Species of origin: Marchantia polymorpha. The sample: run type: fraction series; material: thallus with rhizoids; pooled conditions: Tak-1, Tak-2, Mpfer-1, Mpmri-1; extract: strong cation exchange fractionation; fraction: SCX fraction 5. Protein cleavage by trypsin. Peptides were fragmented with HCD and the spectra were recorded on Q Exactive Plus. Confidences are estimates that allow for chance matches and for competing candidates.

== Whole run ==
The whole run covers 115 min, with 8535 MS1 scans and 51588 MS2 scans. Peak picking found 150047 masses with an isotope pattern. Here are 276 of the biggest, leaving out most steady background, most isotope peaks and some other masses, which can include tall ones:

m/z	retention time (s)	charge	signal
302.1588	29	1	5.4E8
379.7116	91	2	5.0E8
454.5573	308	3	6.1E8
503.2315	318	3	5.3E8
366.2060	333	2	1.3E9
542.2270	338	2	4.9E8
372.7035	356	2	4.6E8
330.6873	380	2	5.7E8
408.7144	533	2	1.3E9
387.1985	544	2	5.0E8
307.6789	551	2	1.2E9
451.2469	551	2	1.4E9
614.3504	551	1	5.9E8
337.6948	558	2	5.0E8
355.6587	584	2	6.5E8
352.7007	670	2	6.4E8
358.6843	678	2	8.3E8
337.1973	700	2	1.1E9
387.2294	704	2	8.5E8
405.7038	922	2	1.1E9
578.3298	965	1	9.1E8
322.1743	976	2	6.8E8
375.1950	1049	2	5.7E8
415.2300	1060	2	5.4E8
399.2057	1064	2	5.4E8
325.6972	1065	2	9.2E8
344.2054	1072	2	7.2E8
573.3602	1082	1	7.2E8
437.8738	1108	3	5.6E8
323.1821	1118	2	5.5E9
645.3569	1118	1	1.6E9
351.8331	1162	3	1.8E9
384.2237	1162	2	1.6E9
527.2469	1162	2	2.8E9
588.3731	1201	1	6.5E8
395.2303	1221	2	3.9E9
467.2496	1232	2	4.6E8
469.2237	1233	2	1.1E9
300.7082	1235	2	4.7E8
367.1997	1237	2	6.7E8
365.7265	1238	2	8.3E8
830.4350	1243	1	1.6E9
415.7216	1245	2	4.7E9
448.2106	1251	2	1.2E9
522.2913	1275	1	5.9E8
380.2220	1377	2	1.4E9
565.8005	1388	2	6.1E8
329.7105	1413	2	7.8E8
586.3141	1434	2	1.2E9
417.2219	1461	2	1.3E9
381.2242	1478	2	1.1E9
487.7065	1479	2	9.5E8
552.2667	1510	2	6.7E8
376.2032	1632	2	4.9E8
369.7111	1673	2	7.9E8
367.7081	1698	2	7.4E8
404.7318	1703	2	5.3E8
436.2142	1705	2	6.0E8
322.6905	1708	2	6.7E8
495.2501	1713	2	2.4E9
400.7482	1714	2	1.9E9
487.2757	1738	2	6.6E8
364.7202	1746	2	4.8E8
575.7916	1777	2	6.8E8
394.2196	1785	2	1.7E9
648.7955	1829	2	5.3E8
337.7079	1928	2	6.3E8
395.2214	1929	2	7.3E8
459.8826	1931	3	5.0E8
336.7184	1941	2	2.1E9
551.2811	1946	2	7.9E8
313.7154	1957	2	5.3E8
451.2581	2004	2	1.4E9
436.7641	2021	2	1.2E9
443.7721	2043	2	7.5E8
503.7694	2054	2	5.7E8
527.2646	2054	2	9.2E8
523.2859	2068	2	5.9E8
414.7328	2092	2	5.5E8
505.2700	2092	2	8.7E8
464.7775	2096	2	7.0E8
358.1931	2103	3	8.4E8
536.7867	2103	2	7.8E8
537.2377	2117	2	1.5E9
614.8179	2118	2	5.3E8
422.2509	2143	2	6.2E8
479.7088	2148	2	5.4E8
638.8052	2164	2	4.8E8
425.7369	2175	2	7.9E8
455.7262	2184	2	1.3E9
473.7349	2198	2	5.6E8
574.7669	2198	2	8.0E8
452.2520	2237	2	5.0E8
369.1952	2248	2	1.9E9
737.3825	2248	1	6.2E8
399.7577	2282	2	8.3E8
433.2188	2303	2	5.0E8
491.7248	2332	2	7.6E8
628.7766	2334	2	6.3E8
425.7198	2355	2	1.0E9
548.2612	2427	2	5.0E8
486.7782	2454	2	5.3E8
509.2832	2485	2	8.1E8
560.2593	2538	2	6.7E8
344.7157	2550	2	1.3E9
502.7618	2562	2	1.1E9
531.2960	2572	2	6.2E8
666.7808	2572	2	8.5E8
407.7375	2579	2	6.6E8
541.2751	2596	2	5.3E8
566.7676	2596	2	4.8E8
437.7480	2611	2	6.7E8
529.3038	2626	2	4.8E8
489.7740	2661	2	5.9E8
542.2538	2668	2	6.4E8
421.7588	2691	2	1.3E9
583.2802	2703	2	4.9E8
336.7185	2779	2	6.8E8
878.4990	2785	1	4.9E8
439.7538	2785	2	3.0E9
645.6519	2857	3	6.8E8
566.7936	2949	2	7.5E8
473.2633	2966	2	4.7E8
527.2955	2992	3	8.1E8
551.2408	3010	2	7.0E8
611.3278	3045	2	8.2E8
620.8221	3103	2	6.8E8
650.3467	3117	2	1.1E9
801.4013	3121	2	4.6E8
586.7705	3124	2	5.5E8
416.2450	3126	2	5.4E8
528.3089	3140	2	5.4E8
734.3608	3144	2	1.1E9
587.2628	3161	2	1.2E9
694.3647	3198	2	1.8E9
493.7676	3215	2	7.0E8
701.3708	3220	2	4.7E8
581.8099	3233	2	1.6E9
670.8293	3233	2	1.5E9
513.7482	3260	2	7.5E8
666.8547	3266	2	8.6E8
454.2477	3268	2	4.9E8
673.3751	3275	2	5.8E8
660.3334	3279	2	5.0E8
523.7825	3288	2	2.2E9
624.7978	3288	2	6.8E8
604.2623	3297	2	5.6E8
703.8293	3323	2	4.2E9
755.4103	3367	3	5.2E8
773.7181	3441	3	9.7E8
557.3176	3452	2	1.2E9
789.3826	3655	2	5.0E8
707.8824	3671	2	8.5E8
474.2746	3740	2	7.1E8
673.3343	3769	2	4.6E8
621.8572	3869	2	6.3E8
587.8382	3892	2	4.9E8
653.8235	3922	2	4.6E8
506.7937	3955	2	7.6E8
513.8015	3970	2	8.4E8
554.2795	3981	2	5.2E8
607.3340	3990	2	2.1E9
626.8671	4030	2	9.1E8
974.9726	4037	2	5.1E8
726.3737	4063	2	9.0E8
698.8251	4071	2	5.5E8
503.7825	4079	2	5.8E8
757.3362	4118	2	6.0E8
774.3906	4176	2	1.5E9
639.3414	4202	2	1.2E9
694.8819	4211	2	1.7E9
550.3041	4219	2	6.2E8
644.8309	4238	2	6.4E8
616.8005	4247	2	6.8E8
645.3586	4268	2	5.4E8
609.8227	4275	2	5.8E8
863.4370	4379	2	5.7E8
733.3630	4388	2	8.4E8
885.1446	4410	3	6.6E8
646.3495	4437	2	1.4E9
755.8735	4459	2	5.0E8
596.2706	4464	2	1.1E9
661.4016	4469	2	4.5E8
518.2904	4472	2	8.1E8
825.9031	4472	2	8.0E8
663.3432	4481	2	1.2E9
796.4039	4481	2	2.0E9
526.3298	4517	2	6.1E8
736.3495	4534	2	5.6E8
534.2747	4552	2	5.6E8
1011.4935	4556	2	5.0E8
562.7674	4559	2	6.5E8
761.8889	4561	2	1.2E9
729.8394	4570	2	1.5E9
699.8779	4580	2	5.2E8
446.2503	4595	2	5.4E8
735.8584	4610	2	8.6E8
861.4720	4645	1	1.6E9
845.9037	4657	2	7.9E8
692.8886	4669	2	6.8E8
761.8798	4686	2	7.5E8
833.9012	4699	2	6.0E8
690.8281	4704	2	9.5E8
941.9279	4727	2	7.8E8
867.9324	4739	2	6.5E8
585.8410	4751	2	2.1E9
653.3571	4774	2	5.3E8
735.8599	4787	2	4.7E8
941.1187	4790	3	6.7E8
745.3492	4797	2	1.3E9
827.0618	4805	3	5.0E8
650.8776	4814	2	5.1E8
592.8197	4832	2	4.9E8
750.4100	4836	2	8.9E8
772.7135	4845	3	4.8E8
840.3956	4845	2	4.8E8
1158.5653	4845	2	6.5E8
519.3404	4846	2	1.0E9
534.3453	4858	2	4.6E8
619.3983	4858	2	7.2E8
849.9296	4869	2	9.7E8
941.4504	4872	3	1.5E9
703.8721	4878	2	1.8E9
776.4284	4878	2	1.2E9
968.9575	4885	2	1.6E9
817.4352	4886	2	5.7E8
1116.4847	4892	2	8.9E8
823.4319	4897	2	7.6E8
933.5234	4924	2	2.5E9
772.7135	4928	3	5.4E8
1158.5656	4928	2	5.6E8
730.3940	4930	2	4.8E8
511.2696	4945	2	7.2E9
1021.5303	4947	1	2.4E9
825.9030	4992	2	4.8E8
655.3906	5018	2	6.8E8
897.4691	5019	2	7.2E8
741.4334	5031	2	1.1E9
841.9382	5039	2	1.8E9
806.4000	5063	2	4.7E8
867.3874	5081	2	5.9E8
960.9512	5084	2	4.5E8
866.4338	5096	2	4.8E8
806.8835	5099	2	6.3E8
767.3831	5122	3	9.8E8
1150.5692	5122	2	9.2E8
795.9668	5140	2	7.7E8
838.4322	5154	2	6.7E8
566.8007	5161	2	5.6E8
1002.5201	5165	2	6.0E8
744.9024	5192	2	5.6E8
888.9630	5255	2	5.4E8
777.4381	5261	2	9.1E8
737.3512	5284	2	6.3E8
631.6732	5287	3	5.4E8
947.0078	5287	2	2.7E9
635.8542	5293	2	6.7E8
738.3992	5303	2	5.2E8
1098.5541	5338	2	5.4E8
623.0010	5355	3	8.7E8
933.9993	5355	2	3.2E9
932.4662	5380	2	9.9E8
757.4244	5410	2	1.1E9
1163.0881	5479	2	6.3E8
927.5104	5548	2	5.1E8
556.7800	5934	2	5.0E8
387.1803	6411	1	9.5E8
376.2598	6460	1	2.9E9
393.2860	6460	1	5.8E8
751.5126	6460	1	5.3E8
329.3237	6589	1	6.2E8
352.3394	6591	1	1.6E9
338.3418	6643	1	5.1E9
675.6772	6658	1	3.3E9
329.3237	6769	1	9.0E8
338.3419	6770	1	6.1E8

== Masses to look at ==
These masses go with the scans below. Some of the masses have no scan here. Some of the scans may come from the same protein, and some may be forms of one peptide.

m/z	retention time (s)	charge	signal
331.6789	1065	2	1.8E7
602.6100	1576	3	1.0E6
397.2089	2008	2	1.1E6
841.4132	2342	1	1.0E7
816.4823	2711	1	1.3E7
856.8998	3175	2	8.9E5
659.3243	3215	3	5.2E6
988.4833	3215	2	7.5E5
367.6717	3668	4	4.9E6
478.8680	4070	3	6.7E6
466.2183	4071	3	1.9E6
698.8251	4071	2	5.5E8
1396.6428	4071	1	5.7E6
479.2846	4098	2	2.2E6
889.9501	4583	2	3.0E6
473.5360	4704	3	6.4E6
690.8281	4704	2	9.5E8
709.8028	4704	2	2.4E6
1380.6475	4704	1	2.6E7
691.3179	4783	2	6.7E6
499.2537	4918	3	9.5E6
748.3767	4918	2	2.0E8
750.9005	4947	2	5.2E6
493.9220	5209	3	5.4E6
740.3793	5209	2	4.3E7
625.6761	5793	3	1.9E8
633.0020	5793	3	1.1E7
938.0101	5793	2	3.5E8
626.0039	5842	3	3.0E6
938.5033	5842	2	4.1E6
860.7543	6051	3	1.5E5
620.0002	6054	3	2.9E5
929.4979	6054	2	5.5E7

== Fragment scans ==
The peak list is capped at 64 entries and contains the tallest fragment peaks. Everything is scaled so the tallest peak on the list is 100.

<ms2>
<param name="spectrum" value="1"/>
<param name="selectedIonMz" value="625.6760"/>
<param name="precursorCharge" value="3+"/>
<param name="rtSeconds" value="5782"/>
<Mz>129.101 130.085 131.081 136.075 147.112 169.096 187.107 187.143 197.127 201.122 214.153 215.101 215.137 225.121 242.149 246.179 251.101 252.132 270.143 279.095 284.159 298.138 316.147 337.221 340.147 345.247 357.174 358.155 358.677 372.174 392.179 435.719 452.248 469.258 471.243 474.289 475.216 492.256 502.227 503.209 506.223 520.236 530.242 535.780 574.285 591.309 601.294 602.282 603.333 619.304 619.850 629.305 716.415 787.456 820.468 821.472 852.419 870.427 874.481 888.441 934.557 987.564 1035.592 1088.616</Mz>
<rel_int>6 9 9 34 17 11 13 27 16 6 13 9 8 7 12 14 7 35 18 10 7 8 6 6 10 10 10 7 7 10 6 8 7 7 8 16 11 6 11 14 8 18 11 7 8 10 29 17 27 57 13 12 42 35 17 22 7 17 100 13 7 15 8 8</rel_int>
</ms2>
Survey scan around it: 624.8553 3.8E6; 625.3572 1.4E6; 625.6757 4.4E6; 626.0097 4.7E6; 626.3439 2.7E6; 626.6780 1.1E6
Annotation: 147.112 (y1), 246.179 (y2), 345.247 (y3), 474.289 (y4), 603.333 (y5), 716.415 (y6), 787.456 (y7), 874.481 (y8), 987.564 (y9), 1088.616 (y10), 242.149 (b2), 357.174 (b3), 520.236 (b4), 619.304 (b5), 888.441 (b8), 129.101 (y1-H2O), 130.085 (y1-NH3), 619.850 (y12-H2O++), 225.121 (b2-NH3), 340.147 (b3-NH3), 502.227 (b4-H2O), 503.209 (b4-NH3), 601.294 (b5-H2O), 602.282 (b5-NH3), 870.427 (b8-H2O), 214.153 (a2), 591.309 (a5), 169.096 (internal-PA), 187.143 (internal-TI-CO), 197.127 (internal-VP), 201.122 (internal-IS), 215.137 (internal-TI), 251.101 (internal-DY-CO), 252.132 (internal-PAT-H2O), 270.143 (internal-PAT), 279.095 (internal-DY), 358.155 (internal-EEV), 372.174 (internal-LEE), 392.179 (internal-LDY), 471.243 (internal-LEEV), 475.216 (internal-DYVP), 136.075 (imm. Y)
Assignment: QLDYVPATISALEEVVK, probability 99%

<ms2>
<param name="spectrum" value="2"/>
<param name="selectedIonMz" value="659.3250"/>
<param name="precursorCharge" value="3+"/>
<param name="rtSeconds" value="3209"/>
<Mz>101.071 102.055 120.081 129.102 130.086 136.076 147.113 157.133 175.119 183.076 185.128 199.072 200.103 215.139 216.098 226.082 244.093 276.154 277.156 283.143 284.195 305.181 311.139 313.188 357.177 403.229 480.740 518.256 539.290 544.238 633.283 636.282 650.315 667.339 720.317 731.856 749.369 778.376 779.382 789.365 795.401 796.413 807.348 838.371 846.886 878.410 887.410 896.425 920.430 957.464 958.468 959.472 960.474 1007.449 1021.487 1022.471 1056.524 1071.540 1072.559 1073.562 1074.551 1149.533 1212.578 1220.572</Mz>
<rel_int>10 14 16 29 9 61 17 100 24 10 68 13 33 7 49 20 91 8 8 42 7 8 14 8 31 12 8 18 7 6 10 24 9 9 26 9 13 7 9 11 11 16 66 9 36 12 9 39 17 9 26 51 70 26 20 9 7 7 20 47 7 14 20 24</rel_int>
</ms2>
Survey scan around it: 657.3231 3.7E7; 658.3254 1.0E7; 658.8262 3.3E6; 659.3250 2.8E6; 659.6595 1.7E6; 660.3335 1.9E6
Annotation: 175.119 (y1), 403.229 (y3), 518.256 (y4), 633.283 (y5), 720.317 (y6), 807.348 (y7), 920.430 (y8), 1021.487 (y9), 1149.533 (y10), 1220.572 (y11), 731.856 (y13++), 789.365 (y14++), 846.886 (y15++), 896.425 (y16++), 185.128 (b2), 284.195 (b3), 1056.524 (b10), 838.371 (y15-NH3++), 887.410 (y16-H2O++), 157.133 (a2), 101.071 (imm. Q)
Assignment: ALVDDNKAQTLSSDDIDR, probability 99%

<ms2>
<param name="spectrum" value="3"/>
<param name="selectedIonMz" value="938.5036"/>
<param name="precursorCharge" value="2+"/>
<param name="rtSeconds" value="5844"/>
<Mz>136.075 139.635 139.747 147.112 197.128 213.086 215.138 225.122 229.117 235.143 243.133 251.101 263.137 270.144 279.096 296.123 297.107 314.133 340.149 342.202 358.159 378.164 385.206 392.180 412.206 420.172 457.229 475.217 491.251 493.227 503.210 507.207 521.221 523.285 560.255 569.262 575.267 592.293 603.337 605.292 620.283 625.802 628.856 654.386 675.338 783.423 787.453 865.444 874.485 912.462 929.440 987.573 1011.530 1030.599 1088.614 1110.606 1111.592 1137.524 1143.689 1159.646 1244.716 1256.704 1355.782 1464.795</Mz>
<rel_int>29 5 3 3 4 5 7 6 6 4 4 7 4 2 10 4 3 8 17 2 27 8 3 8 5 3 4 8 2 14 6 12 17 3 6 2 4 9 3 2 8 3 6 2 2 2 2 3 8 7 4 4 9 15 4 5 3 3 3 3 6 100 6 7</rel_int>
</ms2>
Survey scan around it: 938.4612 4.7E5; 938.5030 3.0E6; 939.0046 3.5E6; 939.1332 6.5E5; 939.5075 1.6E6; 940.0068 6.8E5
Relative to scan 1, the neutral mass is about 0.99 Da heavier. Shared peaks include scan 1's y1, y5, y7, y8, y9 and y10. Shifted by that mass: scan 1's b2 to 243.133, b3 to 358.159, b4 to 521.221, b5 to 620.283.
Annotation: 147.112 (y1), 603.337 (y5), 787.453 (y7), 874.485 (y8), 987.573 (y9), 1088.614 (y10), 1159.646 (y11), 1256.704 (y12), 628.856 (y12++), 1355.782 (y13), 243.133 (b2), 358.159 (b3), 521.221 (b4), 620.283 (b5), 225.122 (b2-H2O), 340.149 (b3-H2O), 503.210 (b4-H2O), 215.138 (a2), 493.227 (a4), 592.293 (a5), 197.128 (internal-VP), 229.117 (internal-LD), 235.143 (internal-YV-CO), 251.101 (internal-DY-CO), 263.137 (internal-YV), 270.144 (internal-PAT), 279.096 (internal-DY), 378.164 (internal-DYV), 392.180 (internal-LDY), 457.229 (internal-EEVV), 475.217 (internal-DYVP), 491.251 (internal-LDYV), 136.075 (imm. Y)
Assignment: Q(+0.98)LDYVPATISALEEVVK, probability 99%

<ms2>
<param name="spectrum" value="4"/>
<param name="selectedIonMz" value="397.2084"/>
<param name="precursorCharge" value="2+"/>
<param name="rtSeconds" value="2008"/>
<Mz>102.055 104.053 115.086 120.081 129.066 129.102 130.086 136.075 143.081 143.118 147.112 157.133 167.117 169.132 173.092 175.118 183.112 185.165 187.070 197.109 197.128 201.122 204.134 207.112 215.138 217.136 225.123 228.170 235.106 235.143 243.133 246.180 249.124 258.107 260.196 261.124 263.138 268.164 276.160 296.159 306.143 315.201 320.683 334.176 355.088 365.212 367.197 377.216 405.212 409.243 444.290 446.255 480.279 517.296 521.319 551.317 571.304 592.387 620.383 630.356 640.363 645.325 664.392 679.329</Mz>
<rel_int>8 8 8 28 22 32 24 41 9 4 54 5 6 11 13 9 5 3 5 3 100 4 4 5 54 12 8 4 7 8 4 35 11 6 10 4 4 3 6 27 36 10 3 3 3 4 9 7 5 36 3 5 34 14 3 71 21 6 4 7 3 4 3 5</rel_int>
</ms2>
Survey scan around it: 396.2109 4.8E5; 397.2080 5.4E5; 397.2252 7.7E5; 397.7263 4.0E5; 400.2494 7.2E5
Annotation: 147.112 (y1), 246.180 (y2), 446.255 (y4), 630.356 (y6), 261.124 (b2), 129.102 (y1-H2O), 130.086 (y1-NH3), 228.170 (y2-H2O), 102.055 (imm. E), 136.075 (imm. Y)
Assignment: YPSEAVK, probability 60%; another sequence or form, probability 40%

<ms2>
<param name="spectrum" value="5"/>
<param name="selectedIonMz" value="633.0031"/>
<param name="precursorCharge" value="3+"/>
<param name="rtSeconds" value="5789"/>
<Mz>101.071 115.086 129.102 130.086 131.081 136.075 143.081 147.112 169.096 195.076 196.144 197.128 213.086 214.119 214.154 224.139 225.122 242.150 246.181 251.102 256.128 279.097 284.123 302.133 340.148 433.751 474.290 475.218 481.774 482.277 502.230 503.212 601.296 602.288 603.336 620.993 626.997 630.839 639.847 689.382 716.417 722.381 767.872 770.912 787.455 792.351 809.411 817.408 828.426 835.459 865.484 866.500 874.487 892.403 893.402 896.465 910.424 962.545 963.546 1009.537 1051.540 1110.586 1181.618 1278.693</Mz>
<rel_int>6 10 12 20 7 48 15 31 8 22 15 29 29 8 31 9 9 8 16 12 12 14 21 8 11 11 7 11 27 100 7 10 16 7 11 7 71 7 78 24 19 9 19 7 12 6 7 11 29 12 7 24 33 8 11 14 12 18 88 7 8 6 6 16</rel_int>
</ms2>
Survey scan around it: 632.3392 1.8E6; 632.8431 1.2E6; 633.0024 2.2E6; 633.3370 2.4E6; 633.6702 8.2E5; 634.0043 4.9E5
Annotation: none made
Assignment: none found

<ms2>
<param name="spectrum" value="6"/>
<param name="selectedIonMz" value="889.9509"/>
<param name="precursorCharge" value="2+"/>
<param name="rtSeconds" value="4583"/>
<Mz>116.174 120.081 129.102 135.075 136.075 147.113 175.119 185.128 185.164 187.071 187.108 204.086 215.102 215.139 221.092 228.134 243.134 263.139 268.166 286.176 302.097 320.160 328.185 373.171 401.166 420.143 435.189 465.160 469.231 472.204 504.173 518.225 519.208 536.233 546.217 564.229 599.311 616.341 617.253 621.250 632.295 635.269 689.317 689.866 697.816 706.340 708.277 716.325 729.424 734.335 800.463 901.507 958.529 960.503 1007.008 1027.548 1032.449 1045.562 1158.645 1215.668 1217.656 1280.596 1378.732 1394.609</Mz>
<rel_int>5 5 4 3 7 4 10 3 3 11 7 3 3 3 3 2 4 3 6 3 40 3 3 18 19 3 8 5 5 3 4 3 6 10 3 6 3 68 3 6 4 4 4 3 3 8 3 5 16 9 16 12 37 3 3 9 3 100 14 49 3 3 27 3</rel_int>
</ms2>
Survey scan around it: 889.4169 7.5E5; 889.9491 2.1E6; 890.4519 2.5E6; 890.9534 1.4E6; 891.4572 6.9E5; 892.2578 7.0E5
Annotation: 175.119 (y1), 616.341 (y6), 729.424 (y7), 800.463 (y8), 901.507 (y9), 958.529 (y10), 1045.562 (y11), 1158.645 (y12), 1215.668 (y13), 1378.732 (y14), 689.866 (y14++), 187.071 (b2), 302.097 (b3), 401.166 (b4), 564.229 (b5), 621.250 (b6), 734.335 (b7), 599.311 (y6-NH3), 1027.548 (y11-H2O), 546.217 (b5-H2O), 716.325 (b7-H2O), 373.171 (a4), 536.233 (a5), 706.340 (a7), 185.128 (internal-AL), 187.108 (internal-SV), 215.102 (internal-DV), 221.092 (internal-YG), 263.139 (internal-VY), 268.166 (internal-TAL-H2O), 286.176 (internal-TAL), 320.160 (internal-VYG), 435.189 (internal-DVYG), 136.075 (imm. Y)
Assignment: GEDVYGISGTALPTGSVR, probability 99%

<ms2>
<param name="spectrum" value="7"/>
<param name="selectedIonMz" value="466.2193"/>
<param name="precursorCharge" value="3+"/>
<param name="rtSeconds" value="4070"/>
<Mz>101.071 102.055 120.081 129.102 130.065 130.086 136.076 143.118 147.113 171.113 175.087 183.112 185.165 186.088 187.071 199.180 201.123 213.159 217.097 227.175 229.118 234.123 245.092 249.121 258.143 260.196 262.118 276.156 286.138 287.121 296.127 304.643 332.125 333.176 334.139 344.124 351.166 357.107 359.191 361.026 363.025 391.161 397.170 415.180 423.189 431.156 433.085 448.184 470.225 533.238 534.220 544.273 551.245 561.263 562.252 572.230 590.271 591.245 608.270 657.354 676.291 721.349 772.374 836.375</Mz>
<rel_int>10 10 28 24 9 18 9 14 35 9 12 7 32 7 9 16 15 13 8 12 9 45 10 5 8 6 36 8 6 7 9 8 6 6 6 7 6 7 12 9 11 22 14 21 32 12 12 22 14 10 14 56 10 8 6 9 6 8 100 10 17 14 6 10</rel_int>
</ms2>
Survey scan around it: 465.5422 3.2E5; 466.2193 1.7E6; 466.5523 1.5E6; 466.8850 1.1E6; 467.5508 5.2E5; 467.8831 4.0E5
Annotation: 147.113 (y1), 276.156 (y2), 423.189 (y3), 551.245 (y4), 608.270 (y5), 304.643 (y5++), 721.349 (y6), 836.375 (y7), 262.118 (b2), 391.161 (b3), 448.184 (b4), 561.263 (b5), 676.291 (b6), 129.102 (y1-H2O), 130.086 (y1-NH3), 258.143 (y2-H2O), 359.191 (y3-CH4SO), 533.238 (y4-H2O), 534.220 (y4-NH3), 544.273 (y5-CH4SO), 590.271 (y5-H2O), 591.245 (y5-NH3), 296.127 (y5-NH3++), 657.354 (y6-CH4SO), 245.092 (b2-NH3), 431.156 (b4-NH3), 234.123 (a2), 143.118 (internal-GL-CO), 171.113 (internal-GL), 186.088 (internal-GQ), 187.071 (internal-EG), 201.123 (internal-LD-CO), 229.118 (internal-LD), 286.138 (internal-GLD), 334.139 (internal-FEG), 415.180 (internal-EGLD), 101.071 (imm. Q), 102.055 (imm. E), 120.081 (imm. F)
Assignment: NFEGLDLGQM(+15.99)EK, probability 99%

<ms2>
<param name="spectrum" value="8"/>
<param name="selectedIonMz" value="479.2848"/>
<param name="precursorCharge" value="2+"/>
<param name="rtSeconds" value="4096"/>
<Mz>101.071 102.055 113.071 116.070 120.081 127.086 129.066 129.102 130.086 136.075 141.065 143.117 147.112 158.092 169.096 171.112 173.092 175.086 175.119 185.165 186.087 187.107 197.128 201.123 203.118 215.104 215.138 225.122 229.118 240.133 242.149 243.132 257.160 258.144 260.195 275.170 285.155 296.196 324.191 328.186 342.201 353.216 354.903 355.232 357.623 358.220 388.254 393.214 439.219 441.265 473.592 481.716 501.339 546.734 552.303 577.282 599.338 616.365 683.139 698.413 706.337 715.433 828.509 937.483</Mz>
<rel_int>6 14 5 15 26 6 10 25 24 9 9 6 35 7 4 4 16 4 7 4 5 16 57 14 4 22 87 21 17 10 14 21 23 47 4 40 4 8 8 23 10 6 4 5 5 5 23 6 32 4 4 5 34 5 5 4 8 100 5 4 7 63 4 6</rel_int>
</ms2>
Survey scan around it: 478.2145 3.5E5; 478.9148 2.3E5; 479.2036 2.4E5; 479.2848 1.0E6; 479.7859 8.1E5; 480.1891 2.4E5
Annotation: 147.112 (y1), 275.170 (y2), 388.254 (y3), 501.339 (y4), 616.365 (y5), 715.433 (y6), 358.220 (y6++), 828.509 (y7), 243.132 (b2), 342.201 (b3), 129.102 (y1-H2O), 130.086 (y1-NH3), 257.160 (y2-H2O), 258.144 (y2-NH3), 599.338 (y5-NH3), 698.413 (y6-NH3), 225.122 (b2-H2O), 324.191 (b3-H2O), 439.219 (b4-H2O), 552.303 (b5-H2O), 102.055 (a1), 215.138 (a2), 187.107 (internal-VD-CO), 201.123 (internal-DL-CO), 215.104 (internal-VD), 229.118 (internal-DL), 242.149 (internal-IQ), 328.186 (internal-LVD), 355.232 (internal-LIQ), 101.071 (imm. Q)
Assignment: ELVDLIQK, probability 99%

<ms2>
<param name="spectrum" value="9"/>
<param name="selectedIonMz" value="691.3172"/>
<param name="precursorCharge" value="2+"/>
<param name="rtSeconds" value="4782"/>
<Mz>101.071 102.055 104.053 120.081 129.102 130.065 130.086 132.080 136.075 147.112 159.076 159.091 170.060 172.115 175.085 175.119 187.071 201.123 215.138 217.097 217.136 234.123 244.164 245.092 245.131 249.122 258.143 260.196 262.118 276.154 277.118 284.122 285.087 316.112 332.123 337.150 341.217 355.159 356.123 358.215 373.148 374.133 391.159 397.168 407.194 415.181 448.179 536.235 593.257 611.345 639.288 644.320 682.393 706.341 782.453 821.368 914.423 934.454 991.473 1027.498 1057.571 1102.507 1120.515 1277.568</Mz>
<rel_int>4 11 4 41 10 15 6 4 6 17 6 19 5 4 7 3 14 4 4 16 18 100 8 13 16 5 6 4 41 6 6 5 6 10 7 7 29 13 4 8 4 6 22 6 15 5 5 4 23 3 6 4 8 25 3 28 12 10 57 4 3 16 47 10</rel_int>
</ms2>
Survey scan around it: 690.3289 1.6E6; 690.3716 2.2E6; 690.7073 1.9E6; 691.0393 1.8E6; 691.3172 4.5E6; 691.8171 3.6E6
Against scan 7, this peptide measures about 15.02 Da lighter. Recurring here: that scan's b2, b3, b4, y1 and y2. Shifted by that mass: that scan's y4 to 536.235, y5 to 593.257, y6 to 706.341, y7 to 821.368.
Annotation: 147.112 (y1), 276.154 (y2), 407.194 (y3), 536.235 (y4), 593.257 (y5), 706.341 (y6), 821.368 (y7), 934.454 (y8), 991.473 (y9), 1120.515 (y10), 262.118 (b2), 391.159 (b3), 448.179 (b4), 129.102 (y1-H2O), 130.086 (y1-NH3), 258.143 (y2-H2O), 1102.507 (y10-H2O), 245.092 (b2-NH3), 373.148 (b3-H2O), 374.133 (b3-NH3), 234.123 (a2), 159.076 (internal-EG-CO), 187.071 (internal-EG), 249.122 (internal-FE-CO), 277.118 (internal-FE), 415.181 (internal-EGLD), 102.055 (imm. E), 104.053 (imm. M), 120.081 (imm. F)
Assignment: NFEGLDLGQ(+0.98)MEK, probability 99%

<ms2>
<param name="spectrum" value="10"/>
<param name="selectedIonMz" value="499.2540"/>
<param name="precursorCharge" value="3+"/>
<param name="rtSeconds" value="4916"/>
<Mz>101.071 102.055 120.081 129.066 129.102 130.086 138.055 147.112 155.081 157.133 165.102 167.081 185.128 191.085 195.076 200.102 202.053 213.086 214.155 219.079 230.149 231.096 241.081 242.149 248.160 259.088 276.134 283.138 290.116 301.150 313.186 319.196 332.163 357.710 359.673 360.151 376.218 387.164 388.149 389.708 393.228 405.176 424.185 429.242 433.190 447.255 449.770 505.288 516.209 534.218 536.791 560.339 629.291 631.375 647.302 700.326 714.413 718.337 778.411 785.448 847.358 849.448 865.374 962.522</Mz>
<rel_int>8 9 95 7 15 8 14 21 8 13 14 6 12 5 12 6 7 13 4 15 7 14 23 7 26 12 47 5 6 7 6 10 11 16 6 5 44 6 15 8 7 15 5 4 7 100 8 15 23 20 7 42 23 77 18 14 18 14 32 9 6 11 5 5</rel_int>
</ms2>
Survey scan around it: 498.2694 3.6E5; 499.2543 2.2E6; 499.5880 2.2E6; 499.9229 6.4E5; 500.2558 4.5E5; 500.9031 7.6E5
Annotation: 147.112 (y1), 248.160 (y2), 319.196 (y3), 376.218 (y4), 447.255 (y5), 560.339 (y6), 631.375 (y7), 778.411 (y8), 389.708 (y8++), 849.448 (y9), 259.088 (b2), 534.218 (b4), 647.302 (b5), 718.337 (b6), 865.374 (b7), 129.102 (y1-H2O), 130.086 (y1-NH3), 230.149 (y2-H2O), 429.242 (y5-H2O), 714.413 (y8-CH4SO), 357.710 (y8-CH4SO++), 785.448 (y9-CH4SO), 536.791 (y11-H2O++), 241.081 (b2-H2O), 388.149 (b3-H2O), 516.209 (b4-H2O), 629.291 (b5-H2O), 700.326 (b6-H2O), 847.358 (b7-H2O), 102.055 (a1), 231.096 (a2), 129.066 (internal-AG), 157.133 (internal-LA-CO), 185.128 (internal-LA), 191.085 (internal-AM(+15.99)-CO), 200.102 (internal-AGA), 214.155 (internal-QL-CO), 219.079 (internal-AM(+15.99)), 242.149 (internal-QL), 276.134 (internal-FQ), 290.116 (internal-AM(+15.99)A), 301.150 (internal-AGAT), 313.186 (internal-QLA), 332.163 (internal-LAM(+15.99)), 387.164 (internal-EFQ-H2O), 405.176 (internal-EFQ), 101.071 (imm. Q), 120.081 (imm. F)
Assignment: EEFQLAM(+15.99)ALAGATK, probability 99%

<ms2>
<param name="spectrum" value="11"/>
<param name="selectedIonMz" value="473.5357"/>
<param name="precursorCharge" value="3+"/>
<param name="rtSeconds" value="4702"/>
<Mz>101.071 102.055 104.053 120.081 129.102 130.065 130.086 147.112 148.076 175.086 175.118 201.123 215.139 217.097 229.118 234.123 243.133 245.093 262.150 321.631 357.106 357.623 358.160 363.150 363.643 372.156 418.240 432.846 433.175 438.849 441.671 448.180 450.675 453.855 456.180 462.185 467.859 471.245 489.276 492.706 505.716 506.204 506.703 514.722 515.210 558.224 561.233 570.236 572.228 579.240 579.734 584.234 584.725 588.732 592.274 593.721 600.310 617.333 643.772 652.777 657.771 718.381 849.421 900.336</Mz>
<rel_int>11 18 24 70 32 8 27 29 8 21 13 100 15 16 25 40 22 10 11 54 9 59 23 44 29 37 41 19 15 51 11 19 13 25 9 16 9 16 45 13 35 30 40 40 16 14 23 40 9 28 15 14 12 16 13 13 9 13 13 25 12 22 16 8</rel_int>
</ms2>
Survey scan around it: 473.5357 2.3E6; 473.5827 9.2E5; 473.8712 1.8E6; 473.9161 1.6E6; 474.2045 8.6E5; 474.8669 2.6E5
Annotation: 147.112 (y1), 592.274 (y5), 514.722 (y9++), 579.240 (y10++), 652.777 (y11++), 448.180 (b4), 129.102 (y1-H2O), 130.086 (y1-NH3), 505.716 (y9-H2O++), 506.204 (y9-NH3++), 570.236 (y10-H2O++), 643.772 (y11-H2O++), 245.093 (b2-NH3), 234.123 (a2), 467.859 (parent-NH3+++), 101.071 (imm. Q), 102.055 (imm. E), 104.053 (imm. M), 120.081 (imm. F)
Assignment: NFEGLDLGQMEK and a calcium ion in place of two protons (+37.947 Da), position not fixed by the fragments, probability 90%

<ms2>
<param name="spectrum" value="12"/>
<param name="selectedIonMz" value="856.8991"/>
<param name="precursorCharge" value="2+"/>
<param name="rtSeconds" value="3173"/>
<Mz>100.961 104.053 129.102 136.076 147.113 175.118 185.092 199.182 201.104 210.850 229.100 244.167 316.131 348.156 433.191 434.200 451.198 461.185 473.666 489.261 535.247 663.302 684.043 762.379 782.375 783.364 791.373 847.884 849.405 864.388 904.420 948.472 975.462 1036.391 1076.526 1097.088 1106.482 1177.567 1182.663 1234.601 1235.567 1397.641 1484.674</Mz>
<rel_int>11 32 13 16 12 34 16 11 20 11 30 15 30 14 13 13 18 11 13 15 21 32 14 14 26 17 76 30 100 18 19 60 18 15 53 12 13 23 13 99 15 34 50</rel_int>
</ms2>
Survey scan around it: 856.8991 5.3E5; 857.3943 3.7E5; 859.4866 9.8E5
Annotation: 175.118 (y1), 434.200 (y4), 535.247 (y5), 663.302 (y6), 762.379 (y7), 849.405 (y8), 948.472 (y9), 1076.526 (y10), 1177.567 (y11), 1234.601 (y12), 1397.641 (y13), 1484.674 (y14), 791.373 (y15++), 229.100 (b2), 316.131 (b3), 864.388 (b8), 782.375 (y15-H2O++), 461.185 (b4-H2O), 201.104 (a2), 847.884 (parent-H2O++), 185.092 (internal-PS), 348.156 (internal-PSY), 104.053 (imm. M), 136.076 (imm. Y)
Assignment: MPSYGTQVSVQTGSDR, probability 99%

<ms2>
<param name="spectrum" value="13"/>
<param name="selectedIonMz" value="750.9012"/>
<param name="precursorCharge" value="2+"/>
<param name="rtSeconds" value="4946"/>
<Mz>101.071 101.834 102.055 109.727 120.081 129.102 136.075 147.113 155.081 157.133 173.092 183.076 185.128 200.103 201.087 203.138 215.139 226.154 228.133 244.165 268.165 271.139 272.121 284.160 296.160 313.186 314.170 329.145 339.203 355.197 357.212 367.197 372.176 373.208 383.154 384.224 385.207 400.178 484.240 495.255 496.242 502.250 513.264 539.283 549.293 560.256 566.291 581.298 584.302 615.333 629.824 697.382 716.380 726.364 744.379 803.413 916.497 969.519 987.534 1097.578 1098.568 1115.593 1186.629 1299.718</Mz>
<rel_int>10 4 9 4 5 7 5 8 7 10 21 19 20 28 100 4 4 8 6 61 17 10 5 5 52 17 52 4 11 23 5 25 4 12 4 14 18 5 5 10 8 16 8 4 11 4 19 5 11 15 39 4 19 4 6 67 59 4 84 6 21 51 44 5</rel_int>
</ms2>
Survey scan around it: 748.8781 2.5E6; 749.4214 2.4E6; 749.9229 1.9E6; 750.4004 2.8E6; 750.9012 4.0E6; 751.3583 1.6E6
Annotation: 147.113 (y1), 244.165 (y2), 373.208 (y3), 502.250 (y4), 615.333 (y5), 716.380 (y6), 803.413 (y7), 916.497 (y8), 987.534 (y9), 1115.593 (y10), 1186.629 (y11), 1299.718 (y12), 201.087 (b2), 314.170 (b3), 385.207 (b4), 513.264 (b5), 584.302 (b6), 697.382 (b7), 129.102 (y1-H2O), 226.154 (y2-H2O), 355.197 (y3-H2O), 484.240 (y4-H2O), 969.519 (y9-H2O), 1097.578 (y10-H2O), 1098.568 (y10-NH3), 549.293 (y10-H2O++), 183.076 (b2-H2O), 296.160 (b3-H2O), 367.197 (b4-H2O), 495.255 (b5-H2O), 496.242 (b5-NH3), 566.291 (b6-H2O), 102.055 (a1), 173.092 (a2), 357.212 (a4), 157.133 (internal-AL-CO), 185.128 (internal-AL), 200.103 (internal-AQ), 215.139 (internal-TL), 271.139 (internal-AQA), 313.186 (internal-LAQ), 372.176 (internal-LEE), 384.224 (internal-ALAQ), 101.071 (imm. Q)
Assignment: EALAQALSTLEEPK via the M+1 peak, probability 99%

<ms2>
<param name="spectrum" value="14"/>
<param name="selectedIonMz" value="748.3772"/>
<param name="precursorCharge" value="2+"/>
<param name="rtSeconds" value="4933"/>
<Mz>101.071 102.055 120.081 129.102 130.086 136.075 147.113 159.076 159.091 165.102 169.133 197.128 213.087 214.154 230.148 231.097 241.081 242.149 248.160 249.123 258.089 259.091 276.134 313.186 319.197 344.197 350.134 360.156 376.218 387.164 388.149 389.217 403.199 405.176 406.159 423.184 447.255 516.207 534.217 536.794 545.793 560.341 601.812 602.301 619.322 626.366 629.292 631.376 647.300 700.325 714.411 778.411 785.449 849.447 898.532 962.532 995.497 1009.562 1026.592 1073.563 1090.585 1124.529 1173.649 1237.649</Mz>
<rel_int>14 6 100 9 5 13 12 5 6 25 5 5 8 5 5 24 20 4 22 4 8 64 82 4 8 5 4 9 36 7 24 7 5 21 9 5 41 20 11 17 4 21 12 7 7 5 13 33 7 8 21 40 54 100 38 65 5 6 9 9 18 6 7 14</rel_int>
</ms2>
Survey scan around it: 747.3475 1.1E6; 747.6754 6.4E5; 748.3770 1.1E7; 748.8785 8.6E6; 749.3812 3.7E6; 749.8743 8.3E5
The same neutral mass as scan 10, in a different charge state and at about the same time. Recurring here: scan 10's y2, y3, y4, y5, y6, y7, y8 and y9.
Annotation: 147.113 (y1), 248.160 (y2), 319.197 (y3), 376.218 (y4), 447.255 (y5), 560.341 (y6), 631.376 (y7), 778.411 (y8), 849.447 (y9), 962.532 (y10), 1090.585 (y11), 545.793 (y11++), 1237.649 (y12), 259.091 (b2), 406.159 (b3), 534.217 (b4), 647.300 (b5), 129.102 (y1-H2O), 130.086 (y1-NH3), 230.148 (y2-H2O), 714.411 (y8-CH4SO), 785.449 (y9-CH4SO), 898.532 (y10-CH4SO), 1026.592 (y11-CH4SO), 1073.563 (y11-NH3), 536.794 (y11-H2O++), 241.081 (b2-H2O), 388.149 (b3-H2O), 516.207 (b4-H2O), 629.292 (b5-H2O), 700.325 (b6-H2O), 102.055 (a1), 231.097 (a2), 214.154 (internal-QL-CO), 242.149 (internal-QL), 276.134 (internal-FQ), 313.186 (internal-QLA), 387.164 (internal-EFQ-H2O), 389.217 (internal-FQL), 403.199 (internal-LAM(+15.99)A), 405.176 (internal-EFQ), 101.071 (imm. Q), 120.081 (imm. F)
Assignment: EEFQLAM(+15.99)ALAGATK, probability 99%

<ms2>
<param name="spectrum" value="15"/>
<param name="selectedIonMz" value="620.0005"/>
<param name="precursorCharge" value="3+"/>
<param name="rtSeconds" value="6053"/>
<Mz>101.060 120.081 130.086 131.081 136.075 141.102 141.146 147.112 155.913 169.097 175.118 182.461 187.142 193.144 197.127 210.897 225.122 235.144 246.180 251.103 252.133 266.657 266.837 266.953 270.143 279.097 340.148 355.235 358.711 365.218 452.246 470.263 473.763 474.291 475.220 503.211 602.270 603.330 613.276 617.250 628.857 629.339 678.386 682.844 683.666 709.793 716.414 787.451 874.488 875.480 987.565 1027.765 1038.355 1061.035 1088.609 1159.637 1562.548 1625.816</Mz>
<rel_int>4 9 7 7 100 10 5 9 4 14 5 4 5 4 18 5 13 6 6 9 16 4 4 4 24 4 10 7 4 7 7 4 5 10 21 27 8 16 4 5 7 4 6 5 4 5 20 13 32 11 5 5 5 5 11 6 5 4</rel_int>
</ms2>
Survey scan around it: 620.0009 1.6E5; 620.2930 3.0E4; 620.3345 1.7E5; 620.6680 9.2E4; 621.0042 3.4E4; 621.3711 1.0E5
Compared with scan 1, this peptide measures about 17.03 Da lighter. Shared peaks include that scan's y2, y4, y5, y6, y7, y8, y9 and y10. Shifted by that mass: that scan's b2 to 225.122, b3 to 340.148, b4 to 503.211.
Annotation: 147.112 (y1), 246.180 (y2), 474.291 (y4), 603.330 (y5), 716.414 (y6), 358.711 (y6++), 787.451 (y7), 874.488 (y8), 987.565 (y9), 1088.609 (y10), 1159.637 (y11), 628.857 (y12++), 678.386 (y13++), 225.122 (b2), 340.148 (b3), 503.211 (b4), 130.086 (y1-NH3), 197.127 (a2), 141.102 (internal-PA-CO), 169.097 (internal-PA), 251.103 (internal-DY-CO), 252.133 (internal-PAT-H2O), 270.143 (internal-PAT), 279.097 (internal-DY), 136.075 (imm. Y)
Assignment: (-17.03)-QLDYVPATISALEEVVK, probability 99%

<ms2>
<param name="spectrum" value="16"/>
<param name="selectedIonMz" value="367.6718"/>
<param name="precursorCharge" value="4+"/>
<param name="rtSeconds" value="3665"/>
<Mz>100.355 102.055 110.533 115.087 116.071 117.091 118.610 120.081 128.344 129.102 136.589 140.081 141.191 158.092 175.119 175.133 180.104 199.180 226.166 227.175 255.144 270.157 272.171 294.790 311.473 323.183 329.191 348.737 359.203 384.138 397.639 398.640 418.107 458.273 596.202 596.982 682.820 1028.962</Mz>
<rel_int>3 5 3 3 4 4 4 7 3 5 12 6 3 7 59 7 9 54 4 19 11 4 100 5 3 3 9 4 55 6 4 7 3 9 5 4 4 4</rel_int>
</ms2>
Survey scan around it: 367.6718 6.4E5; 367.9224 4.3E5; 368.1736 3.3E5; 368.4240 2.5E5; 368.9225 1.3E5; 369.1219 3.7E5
Annotation: none made
Assignment: unknown

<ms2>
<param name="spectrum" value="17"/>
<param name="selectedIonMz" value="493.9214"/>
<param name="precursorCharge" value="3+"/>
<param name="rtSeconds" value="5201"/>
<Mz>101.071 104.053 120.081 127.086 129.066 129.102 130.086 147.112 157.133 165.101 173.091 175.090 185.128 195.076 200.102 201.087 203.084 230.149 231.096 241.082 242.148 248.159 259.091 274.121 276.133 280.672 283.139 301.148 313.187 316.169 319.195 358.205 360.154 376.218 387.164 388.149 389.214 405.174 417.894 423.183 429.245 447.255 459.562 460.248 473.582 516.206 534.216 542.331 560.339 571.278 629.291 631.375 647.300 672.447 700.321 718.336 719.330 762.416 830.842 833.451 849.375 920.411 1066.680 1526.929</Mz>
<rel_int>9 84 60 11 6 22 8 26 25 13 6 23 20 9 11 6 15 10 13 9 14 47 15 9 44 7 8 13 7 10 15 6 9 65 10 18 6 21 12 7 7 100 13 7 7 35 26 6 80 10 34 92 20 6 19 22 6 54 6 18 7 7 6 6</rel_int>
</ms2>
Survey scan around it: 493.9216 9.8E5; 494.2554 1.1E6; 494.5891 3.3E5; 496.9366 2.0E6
Against scan 14, the neutral mass is about 16.00 Da lighter. Recurring here: that scan's b5, y1, y2, y3, y4, y5, y6 and y7. Shifted by that mass: that scan's y8 to 762.416, y9 to 833.451.
Annotation: 147.112 (y1), 248.159 (y2), 319.195 (y3), 376.218 (y4), 447.255 (y5), 560.339 (y6), 280.672 (y6++), 631.375 (y7), 762.416 (y8), 833.451 (y9), 259.091 (b2), 534.216 (b4), 647.300 (b5), 718.336 (b6), 849.375 (b7), 920.411 (b8), 129.102 (y1-H2O), 130.086 (y1-NH3), 230.149 (y2-H2O), 358.205 (y4-H2O), 429.245 (y5-H2O), 542.331 (y6-H2O), 241.082 (b2-H2O), 388.149 (b3-H2O), 516.206 (b4-H2O), 629.291 (b5-H2O), 700.321 (b6-H2O), 231.096 (a2), 129.066 (internal-AG), 157.133 (internal-LA-CO), 173.091 (internal-AT), 175.090 (internal-AM-CO), 185.128 (internal-LA), 200.102 (internal-AGA), 203.084 (internal-AM), 242.148 (internal-QL), 274.121 (internal-AMA), 276.133 (internal-FQ), 301.148 (internal-AGAT), 313.187 (internal-QLA), 316.169 (internal-LAM), 387.164 (internal-EFQ-H2O), 389.214 (internal-FQL), 405.174 (internal-EFQ), 101.071 (imm. Q), 104.053 (imm. M), 120.081 (imm. F)
Assignment: EEFQLAMALAGATK, probability 99%

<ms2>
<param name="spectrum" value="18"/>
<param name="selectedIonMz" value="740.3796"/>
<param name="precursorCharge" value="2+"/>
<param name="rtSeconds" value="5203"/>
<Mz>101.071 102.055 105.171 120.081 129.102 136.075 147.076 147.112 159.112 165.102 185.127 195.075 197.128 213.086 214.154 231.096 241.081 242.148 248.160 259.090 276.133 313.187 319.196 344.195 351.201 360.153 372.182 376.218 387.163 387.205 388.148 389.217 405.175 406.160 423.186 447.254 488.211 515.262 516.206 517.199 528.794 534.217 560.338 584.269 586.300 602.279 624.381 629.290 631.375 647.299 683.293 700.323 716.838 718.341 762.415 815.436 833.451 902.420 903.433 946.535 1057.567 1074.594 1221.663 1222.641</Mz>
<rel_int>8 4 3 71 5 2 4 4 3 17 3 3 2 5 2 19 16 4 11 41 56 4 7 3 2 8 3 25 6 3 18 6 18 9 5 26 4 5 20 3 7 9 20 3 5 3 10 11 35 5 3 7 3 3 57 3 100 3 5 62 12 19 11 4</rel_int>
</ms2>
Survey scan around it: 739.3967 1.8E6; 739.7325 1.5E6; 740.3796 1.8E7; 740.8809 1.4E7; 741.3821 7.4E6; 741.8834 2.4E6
Same neutral mass as scan 17, at another charge and at about the same time. Recurring here: that scan's y2, y3, y4, y5, y6, y7, y8 and y9.
Annotation: 147.112 (y1), 248.160 (y2), 319.196 (y3), 376.218 (y4), 447.254 (y5), 560.338 (y6), 631.375 (y7), 762.415 (y8), 833.451 (y9), 946.535 (y10), 1074.594 (y11), 1221.663 (y12), 259.090 (b2), 406.160 (b3), 534.217 (b4), 647.299 (b5), 718.341 (b6), 129.102 (y1-H2O), 815.436 (y9-H2O), 1057.567 (y11-NH3), 528.794 (y11-H2O++), 241.081 (b2-H2O), 388.148 (b3-H2O), 516.206 (b4-H2O), 629.290 (b5-H2O), 700.323 (b6-H2O), 102.055 (a1), 231.096 (a2), 185.127 (internal-LA), 214.154 (internal-QL-CO), 242.148 (internal-QL), 276.133 (internal-FQ), 313.187 (internal-QLA), 387.163 (internal-EFQ-H2O), 387.205 (internal-LAMA), 389.217 (internal-FQL), 405.175 (internal-EFQ), 101.071 (imm. Q), 120.081 (imm. F)
Assignment: EEFQLAMALAGATK, probability 99%

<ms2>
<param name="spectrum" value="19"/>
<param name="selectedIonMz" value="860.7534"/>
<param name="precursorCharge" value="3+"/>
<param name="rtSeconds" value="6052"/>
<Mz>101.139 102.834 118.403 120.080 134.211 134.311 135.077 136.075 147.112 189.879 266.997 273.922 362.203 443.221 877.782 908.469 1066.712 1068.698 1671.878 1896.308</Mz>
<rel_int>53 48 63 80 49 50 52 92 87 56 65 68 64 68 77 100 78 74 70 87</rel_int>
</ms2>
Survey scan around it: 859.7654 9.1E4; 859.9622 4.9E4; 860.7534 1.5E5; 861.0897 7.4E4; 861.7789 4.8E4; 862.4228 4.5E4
Annotation: none made
Assignment: no reliable match

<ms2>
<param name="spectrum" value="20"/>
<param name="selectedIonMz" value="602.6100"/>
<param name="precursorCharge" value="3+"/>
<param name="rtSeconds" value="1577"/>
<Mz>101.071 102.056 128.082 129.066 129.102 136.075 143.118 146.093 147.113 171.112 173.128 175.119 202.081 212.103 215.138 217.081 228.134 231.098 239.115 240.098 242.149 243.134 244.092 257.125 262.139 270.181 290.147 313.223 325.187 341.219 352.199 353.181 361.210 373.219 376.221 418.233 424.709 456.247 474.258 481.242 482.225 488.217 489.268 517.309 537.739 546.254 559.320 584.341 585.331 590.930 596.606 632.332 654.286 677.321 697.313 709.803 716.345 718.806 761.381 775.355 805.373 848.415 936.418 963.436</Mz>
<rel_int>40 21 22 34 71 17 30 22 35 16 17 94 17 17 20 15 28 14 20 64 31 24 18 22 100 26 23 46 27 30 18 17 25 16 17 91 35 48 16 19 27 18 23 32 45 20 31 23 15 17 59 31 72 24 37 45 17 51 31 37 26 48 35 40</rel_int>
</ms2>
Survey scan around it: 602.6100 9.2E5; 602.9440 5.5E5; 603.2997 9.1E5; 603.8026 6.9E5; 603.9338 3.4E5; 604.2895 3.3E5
Annotation: 175.119 (y1), 290.147 (y2), 418.233 (y3), 517.309 (y4), 632.332 (y5), 761.381 (y6), 848.415 (y7), 424.709 (y7++), 963.436 (y8), 482.225 (y8++), 546.254 (y9++), 654.286 (y11++), 718.806 (y12++), 775.355 (y13++), 257.125 (b2), 537.739 (y9-NH3++), 709.803 (y12-H2O++), 239.115 (b2-H2O), 240.098 (b2-NH3), 352.199 (b3-H2O), 353.181 (b3-NH3), 481.242 (b4-H2O), 697.313 (b6-H2O), 101.071 (a1), 596.606 (parent-H2O+++), 215.138 (internal-IE-CO), 217.081 (internal-TD), 231.098 (internal-ET), 242.149 (internal-QI), 243.134 (internal-IE), 244.092 (internal-DQ), 102.056 (imm. E)
Assignment: QQIETDQDSEDVKDR, probability 99%

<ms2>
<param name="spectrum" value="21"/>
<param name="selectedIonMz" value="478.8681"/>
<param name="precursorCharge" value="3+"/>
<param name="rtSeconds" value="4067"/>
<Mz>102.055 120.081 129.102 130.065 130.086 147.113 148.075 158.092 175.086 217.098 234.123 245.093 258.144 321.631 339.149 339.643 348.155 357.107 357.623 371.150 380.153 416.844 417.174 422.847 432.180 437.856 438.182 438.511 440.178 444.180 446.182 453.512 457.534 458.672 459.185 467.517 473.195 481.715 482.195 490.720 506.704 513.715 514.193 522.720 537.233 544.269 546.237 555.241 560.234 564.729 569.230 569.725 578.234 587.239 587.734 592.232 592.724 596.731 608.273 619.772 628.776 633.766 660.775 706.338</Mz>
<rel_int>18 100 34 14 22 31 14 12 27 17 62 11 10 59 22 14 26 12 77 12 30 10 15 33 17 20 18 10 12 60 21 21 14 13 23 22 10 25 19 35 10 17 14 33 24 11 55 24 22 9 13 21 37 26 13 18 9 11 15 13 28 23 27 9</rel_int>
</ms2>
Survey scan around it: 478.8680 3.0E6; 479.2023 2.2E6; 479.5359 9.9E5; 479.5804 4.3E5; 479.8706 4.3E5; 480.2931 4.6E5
Annotation: 147.113 (y1), 608.273 (y5), 522.720 (y9++), 587.239 (y10++), 660.775 (y11++), 129.102 (y1-H2O), 130.086 (y1-NH3), 258.144 (y2-H2O), 544.269 (y5-CH4SO), 490.720 (y9-CH4SO++), 513.715 (y9-H2O++), 555.241 (y10-CH4SO++), 578.234 (y10-H2O++), 628.776 (y11-CH4SO++), 245.093 (b2-NH3), 234.123 (a2), 457.534 (parent-CH4SO+++), 473.195 (parent-NH3+++), 102.055 (imm. E), 120.081 (imm. F)
Assignment: NFEGLDLGQM(+15.99)EK, carrying a calcium ion in place of two protons (+37.947 Da) at an undetermined site, probability 40%; another sequence or form, probability 60%

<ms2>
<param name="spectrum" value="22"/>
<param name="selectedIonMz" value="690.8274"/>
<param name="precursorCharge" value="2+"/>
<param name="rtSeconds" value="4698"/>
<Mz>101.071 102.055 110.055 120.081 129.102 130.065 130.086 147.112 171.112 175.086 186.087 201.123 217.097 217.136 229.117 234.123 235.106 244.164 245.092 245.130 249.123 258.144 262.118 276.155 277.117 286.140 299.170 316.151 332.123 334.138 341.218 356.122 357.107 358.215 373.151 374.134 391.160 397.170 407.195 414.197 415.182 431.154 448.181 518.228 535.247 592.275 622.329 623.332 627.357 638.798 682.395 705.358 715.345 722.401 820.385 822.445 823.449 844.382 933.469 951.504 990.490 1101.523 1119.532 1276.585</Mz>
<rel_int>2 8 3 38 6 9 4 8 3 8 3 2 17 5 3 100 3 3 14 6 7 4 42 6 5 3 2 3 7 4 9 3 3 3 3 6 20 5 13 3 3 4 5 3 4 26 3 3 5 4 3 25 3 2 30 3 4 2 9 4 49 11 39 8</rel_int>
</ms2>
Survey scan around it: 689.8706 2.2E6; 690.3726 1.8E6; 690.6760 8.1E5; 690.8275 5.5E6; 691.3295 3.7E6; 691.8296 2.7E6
Against scan 9, this peptide measures about 0.98 Da lighter. Shared peaks include scan 9's b2, b3, b4, y1, y2 and y3. Shifted by that mass: that scan's y4 to 535.247, y5 to 592.275, y6 to 705.358, y7 to 820.385, y8 to 933.469.
Annotation: 147.112 (y1), 276.155 (y2), 407.195 (y3), 535.247 (y4), 592.275 (y5), 705.358 (y6), 820.385 (y7), 933.469 (y8), 990.490 (y9), 1119.532 (y10), 262.118 (b2), 391.160 (b3), 448.181 (b4), 129.102 (y1-H2O), 130.086 (y1-NH3), 258.144 (y2-H2O), 518.228 (y4-NH3), 1101.523 (y10-H2O), 245.092 (b2-NH3), 373.151 (b3-H2O), 374.134 (b3-NH3), 431.154 (b4-NH3), 234.123 (a2), 171.112 (internal-GL), 186.087 (internal-GQ), 201.123 (internal-LD-CO), 229.117 (internal-LD), 249.123 (internal-FE-CO), 277.117 (internal-FE), 286.140 (internal-GLD), 299.170 (internal-LGQ), 334.138 (internal-FEG), 414.197 (internal-DLGQ), 415.182 (internal-EGLD), 101.071 (imm. Q), 102.055 (imm. E), 120.081 (imm. F)
Assignment: NFEGLDLGQMEK, probability 99%

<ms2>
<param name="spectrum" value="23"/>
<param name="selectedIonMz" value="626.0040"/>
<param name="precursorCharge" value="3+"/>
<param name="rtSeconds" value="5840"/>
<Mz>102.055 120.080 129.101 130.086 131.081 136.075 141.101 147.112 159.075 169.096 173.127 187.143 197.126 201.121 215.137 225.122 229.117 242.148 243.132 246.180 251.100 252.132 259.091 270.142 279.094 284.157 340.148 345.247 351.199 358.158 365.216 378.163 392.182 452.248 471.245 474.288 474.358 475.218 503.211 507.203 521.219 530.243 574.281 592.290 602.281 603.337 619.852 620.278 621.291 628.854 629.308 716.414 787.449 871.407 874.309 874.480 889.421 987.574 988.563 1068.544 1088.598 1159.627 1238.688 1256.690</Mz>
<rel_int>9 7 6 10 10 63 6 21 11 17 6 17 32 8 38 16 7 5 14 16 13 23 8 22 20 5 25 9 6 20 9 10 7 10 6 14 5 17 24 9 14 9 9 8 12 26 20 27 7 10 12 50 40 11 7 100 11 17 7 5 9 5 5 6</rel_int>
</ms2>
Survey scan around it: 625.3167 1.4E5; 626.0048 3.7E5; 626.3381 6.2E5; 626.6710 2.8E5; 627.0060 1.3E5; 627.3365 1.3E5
The same neutral mass as scan 3, at another charge and at about the same time. Recurring here: that scan's b3, b4, y1, y7, y8, y9, y12 and y12++.
Annotation: 147.112 (y1), 246.180 (y2), 345.247 (y3), 173.127 (y3++), 474.288 (y4), 716.414 (y6), 787.449 (y7), 874.480 (y8), 987.574 (y9), 1256.690 (y12), 628.854 (y12++), 243.132 (b2), 358.158 (b3), 521.219 (b4), 889.421 (b8), 129.101 (y1-H2O), 130.086 (y1-NH3), 1238.688 (y12-H2O), 619.852 (y12-H2O++), 225.122 (b2-H2O), 340.148 (b3-H2O), 503.211 (b4-H2O), 602.281 (b5-H2O), 871.407 (b8-H2O), 102.055 (a1), 215.137 (a2), 131.081 (internal-SA-CO), 141.101 (internal-PA-CO), 159.075 (internal-SA), 169.096 (internal-PA), 197.126 (internal-VP), 201.121 (internal-IS), 229.117 (internal-LD), 251.100 (internal-DY-CO), 252.132 (internal-PAT-H2O), 259.091 (internal-EE), 270.142 (internal-PAT), 279.094 (internal-DY), 378.163 (internal-DYV), 471.245 (internal-LEEV), 475.218 (internal-DYVP), 136.075 (imm. Y)
Assignment: Q(+0.98)LDYVPATISALEEVVK, probability 99%

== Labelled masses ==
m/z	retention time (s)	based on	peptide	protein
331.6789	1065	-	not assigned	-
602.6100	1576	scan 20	QQIETDQDSEDVKDR	tRNA (adenine(58)-N(1))-methyltransferase non-catalytic subunit TRM6 (A0A176W5C0)
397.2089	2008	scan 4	YPSEAVK (uncertain)	-
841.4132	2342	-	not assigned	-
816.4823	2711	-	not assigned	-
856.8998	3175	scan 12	MPSYGTQVSVQTGSDR	Activating signal cointegrator 1 complex subunit 3 (A0A176WBF2)
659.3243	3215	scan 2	ALVDDNKAQTLSSDDIDR	tRNA (adenine(58)-N(1))-methyltransferase non-catalytic subunit TRM6 (A0A176W5C0)
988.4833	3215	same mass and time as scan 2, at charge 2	ALVDDNKAQTLSSDDIDR	tRNA (adenine(58)-N(1))-methyltransferase non-catalytic subunit TRM6 (A0A176W5C0)
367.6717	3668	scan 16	not assigned	-
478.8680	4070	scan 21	NFEGLDLGQM(+15.99)EK, carrying a calcium ion in place of two protons (+37.947 Da) at an undetermined site (only a guess)	(S)-2-hydroxy-acid oxidase (A0AAF6AK88), if the peptide is right
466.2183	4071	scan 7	NFEGLDLGQM(+15.99)EK	(S)-2-hydroxy-acid oxidase (A0AAF6AK88)
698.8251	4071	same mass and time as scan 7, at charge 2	NFEGLDLGQM(+15.99)EK	(S)-2-hydroxy-acid oxidase (A0AAF6AK88)
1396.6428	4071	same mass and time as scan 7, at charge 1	NFEGLDLGQM(+15.99)EK	(S)-2-hydroxy-acid oxidase (A0AAF6AK88)
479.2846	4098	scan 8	ELVDLIQK	Activating signal cointegrator 1 complex subunit 3 (A0A176WBF2)
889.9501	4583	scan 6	GEDVYGISGTALPTGSVR	Activating signal cointegrator 1 complex subunit 3 (A0A176WBF2)
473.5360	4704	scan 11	NFEGLDLGQMEK with a calcium ion in place of two protons (+37.947 Da) (unlocalised)	(S)-2-hydroxy-acid oxidase (A0AAF6AK88)
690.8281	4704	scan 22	NFEGLDLGQMEK	(S)-2-hydroxy-acid oxidase (A0AAF6AK88)
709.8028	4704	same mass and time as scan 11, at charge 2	NFEGLDLGQMEK plus a calcium ion in place of two protons (+37.947 Da), site not determined	(S)-2-hydroxy-acid oxidase (A0AAF6AK88)
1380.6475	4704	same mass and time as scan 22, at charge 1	NFEGLDLGQMEK	(S)-2-hydroxy-acid oxidase (A0AAF6AK88)
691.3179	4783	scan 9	NFEGLDLGQ(+0.98)MEK	(S)-2-hydroxy-acid oxidase (A0AAF6AK88)
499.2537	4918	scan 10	EEFQLAM(+15.99)ALAGATK	(S)-2-hydroxy-acid oxidase (A0AAF6AK88)
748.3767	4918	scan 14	EEFQLAM(+15.99)ALAGATK	(S)-2-hydroxy-acid oxidase (A0AAF6AK88)
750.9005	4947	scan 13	EALAQALSTLEEPK via the M+1 peak	tRNA (adenine(58)-N(1))-methyltransferase non-catalytic subunit TRM6 (A0A176W5C0)
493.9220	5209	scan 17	EEFQLAMALAGATK	(S)-2-hydroxy-acid oxidase (A0AAF6AK88)
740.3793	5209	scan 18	EEFQLAMALAGATK	(S)-2-hydroxy-acid oxidase (A0AAF6AK88)
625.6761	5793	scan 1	QLDYVPATISALEEVVK	(S)-2-hydroxy-acid oxidase (A0AAF6AK88)
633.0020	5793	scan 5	not assigned	-
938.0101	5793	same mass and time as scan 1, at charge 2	QLDYVPATISALEEVVK	(S)-2-hydroxy-acid oxidase (A0AAF6AK88)
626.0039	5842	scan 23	Q(+0.98)LDYVPATISALEEVVK	(S)-2-hydroxy-acid oxidase (A0AAF6AK88)
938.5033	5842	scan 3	Q(+0.98)LDYVPATISALEEVVK	(S)-2-hydroxy-acid oxidase (A0AAF6AK88)
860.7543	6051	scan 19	not assigned	-
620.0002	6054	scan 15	(-17.03)-QLDYVPATISALEEVVK	(S)-2-hydroxy-acid oxidase (A0AAF6AK88)
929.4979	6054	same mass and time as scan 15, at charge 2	(-17.03)-QLDYVPATISALEEVVK	(S)-2-hydroxy-acid oxidase (A0AAF6AK88)

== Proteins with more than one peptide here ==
- Scans 1, 3, 7, 9, 10, 11, 14, 15, 17, 18, 22 and 23: 3 peptides of (S)-2-hydroxy-acid oxidase (Mp_1g01210, A0AAF6AK88). These scans cover residues 187-198, 263-279 and 337-350 of its 378 residues. Scan 21 may belong here too.
- Scans 2, 13 and 20: 3 peptides of tRNA (adenine(58)-N(1))-methyltransferase non-catalytic subunit TRM6 (AXG93_4492s1180, A0A176W5C0). These scans cover residues 118-132, 136-153 and 325-338 of its 569 residues.
- Scans 6, 8 and 12: 3 peptides of Activating signal cointegrator 1 complex subunit 3 (AXG93_3893s1430, A0A176WBF2). These scans cover residues 316-323, 340-355 and 413-430 of its 2104 residues.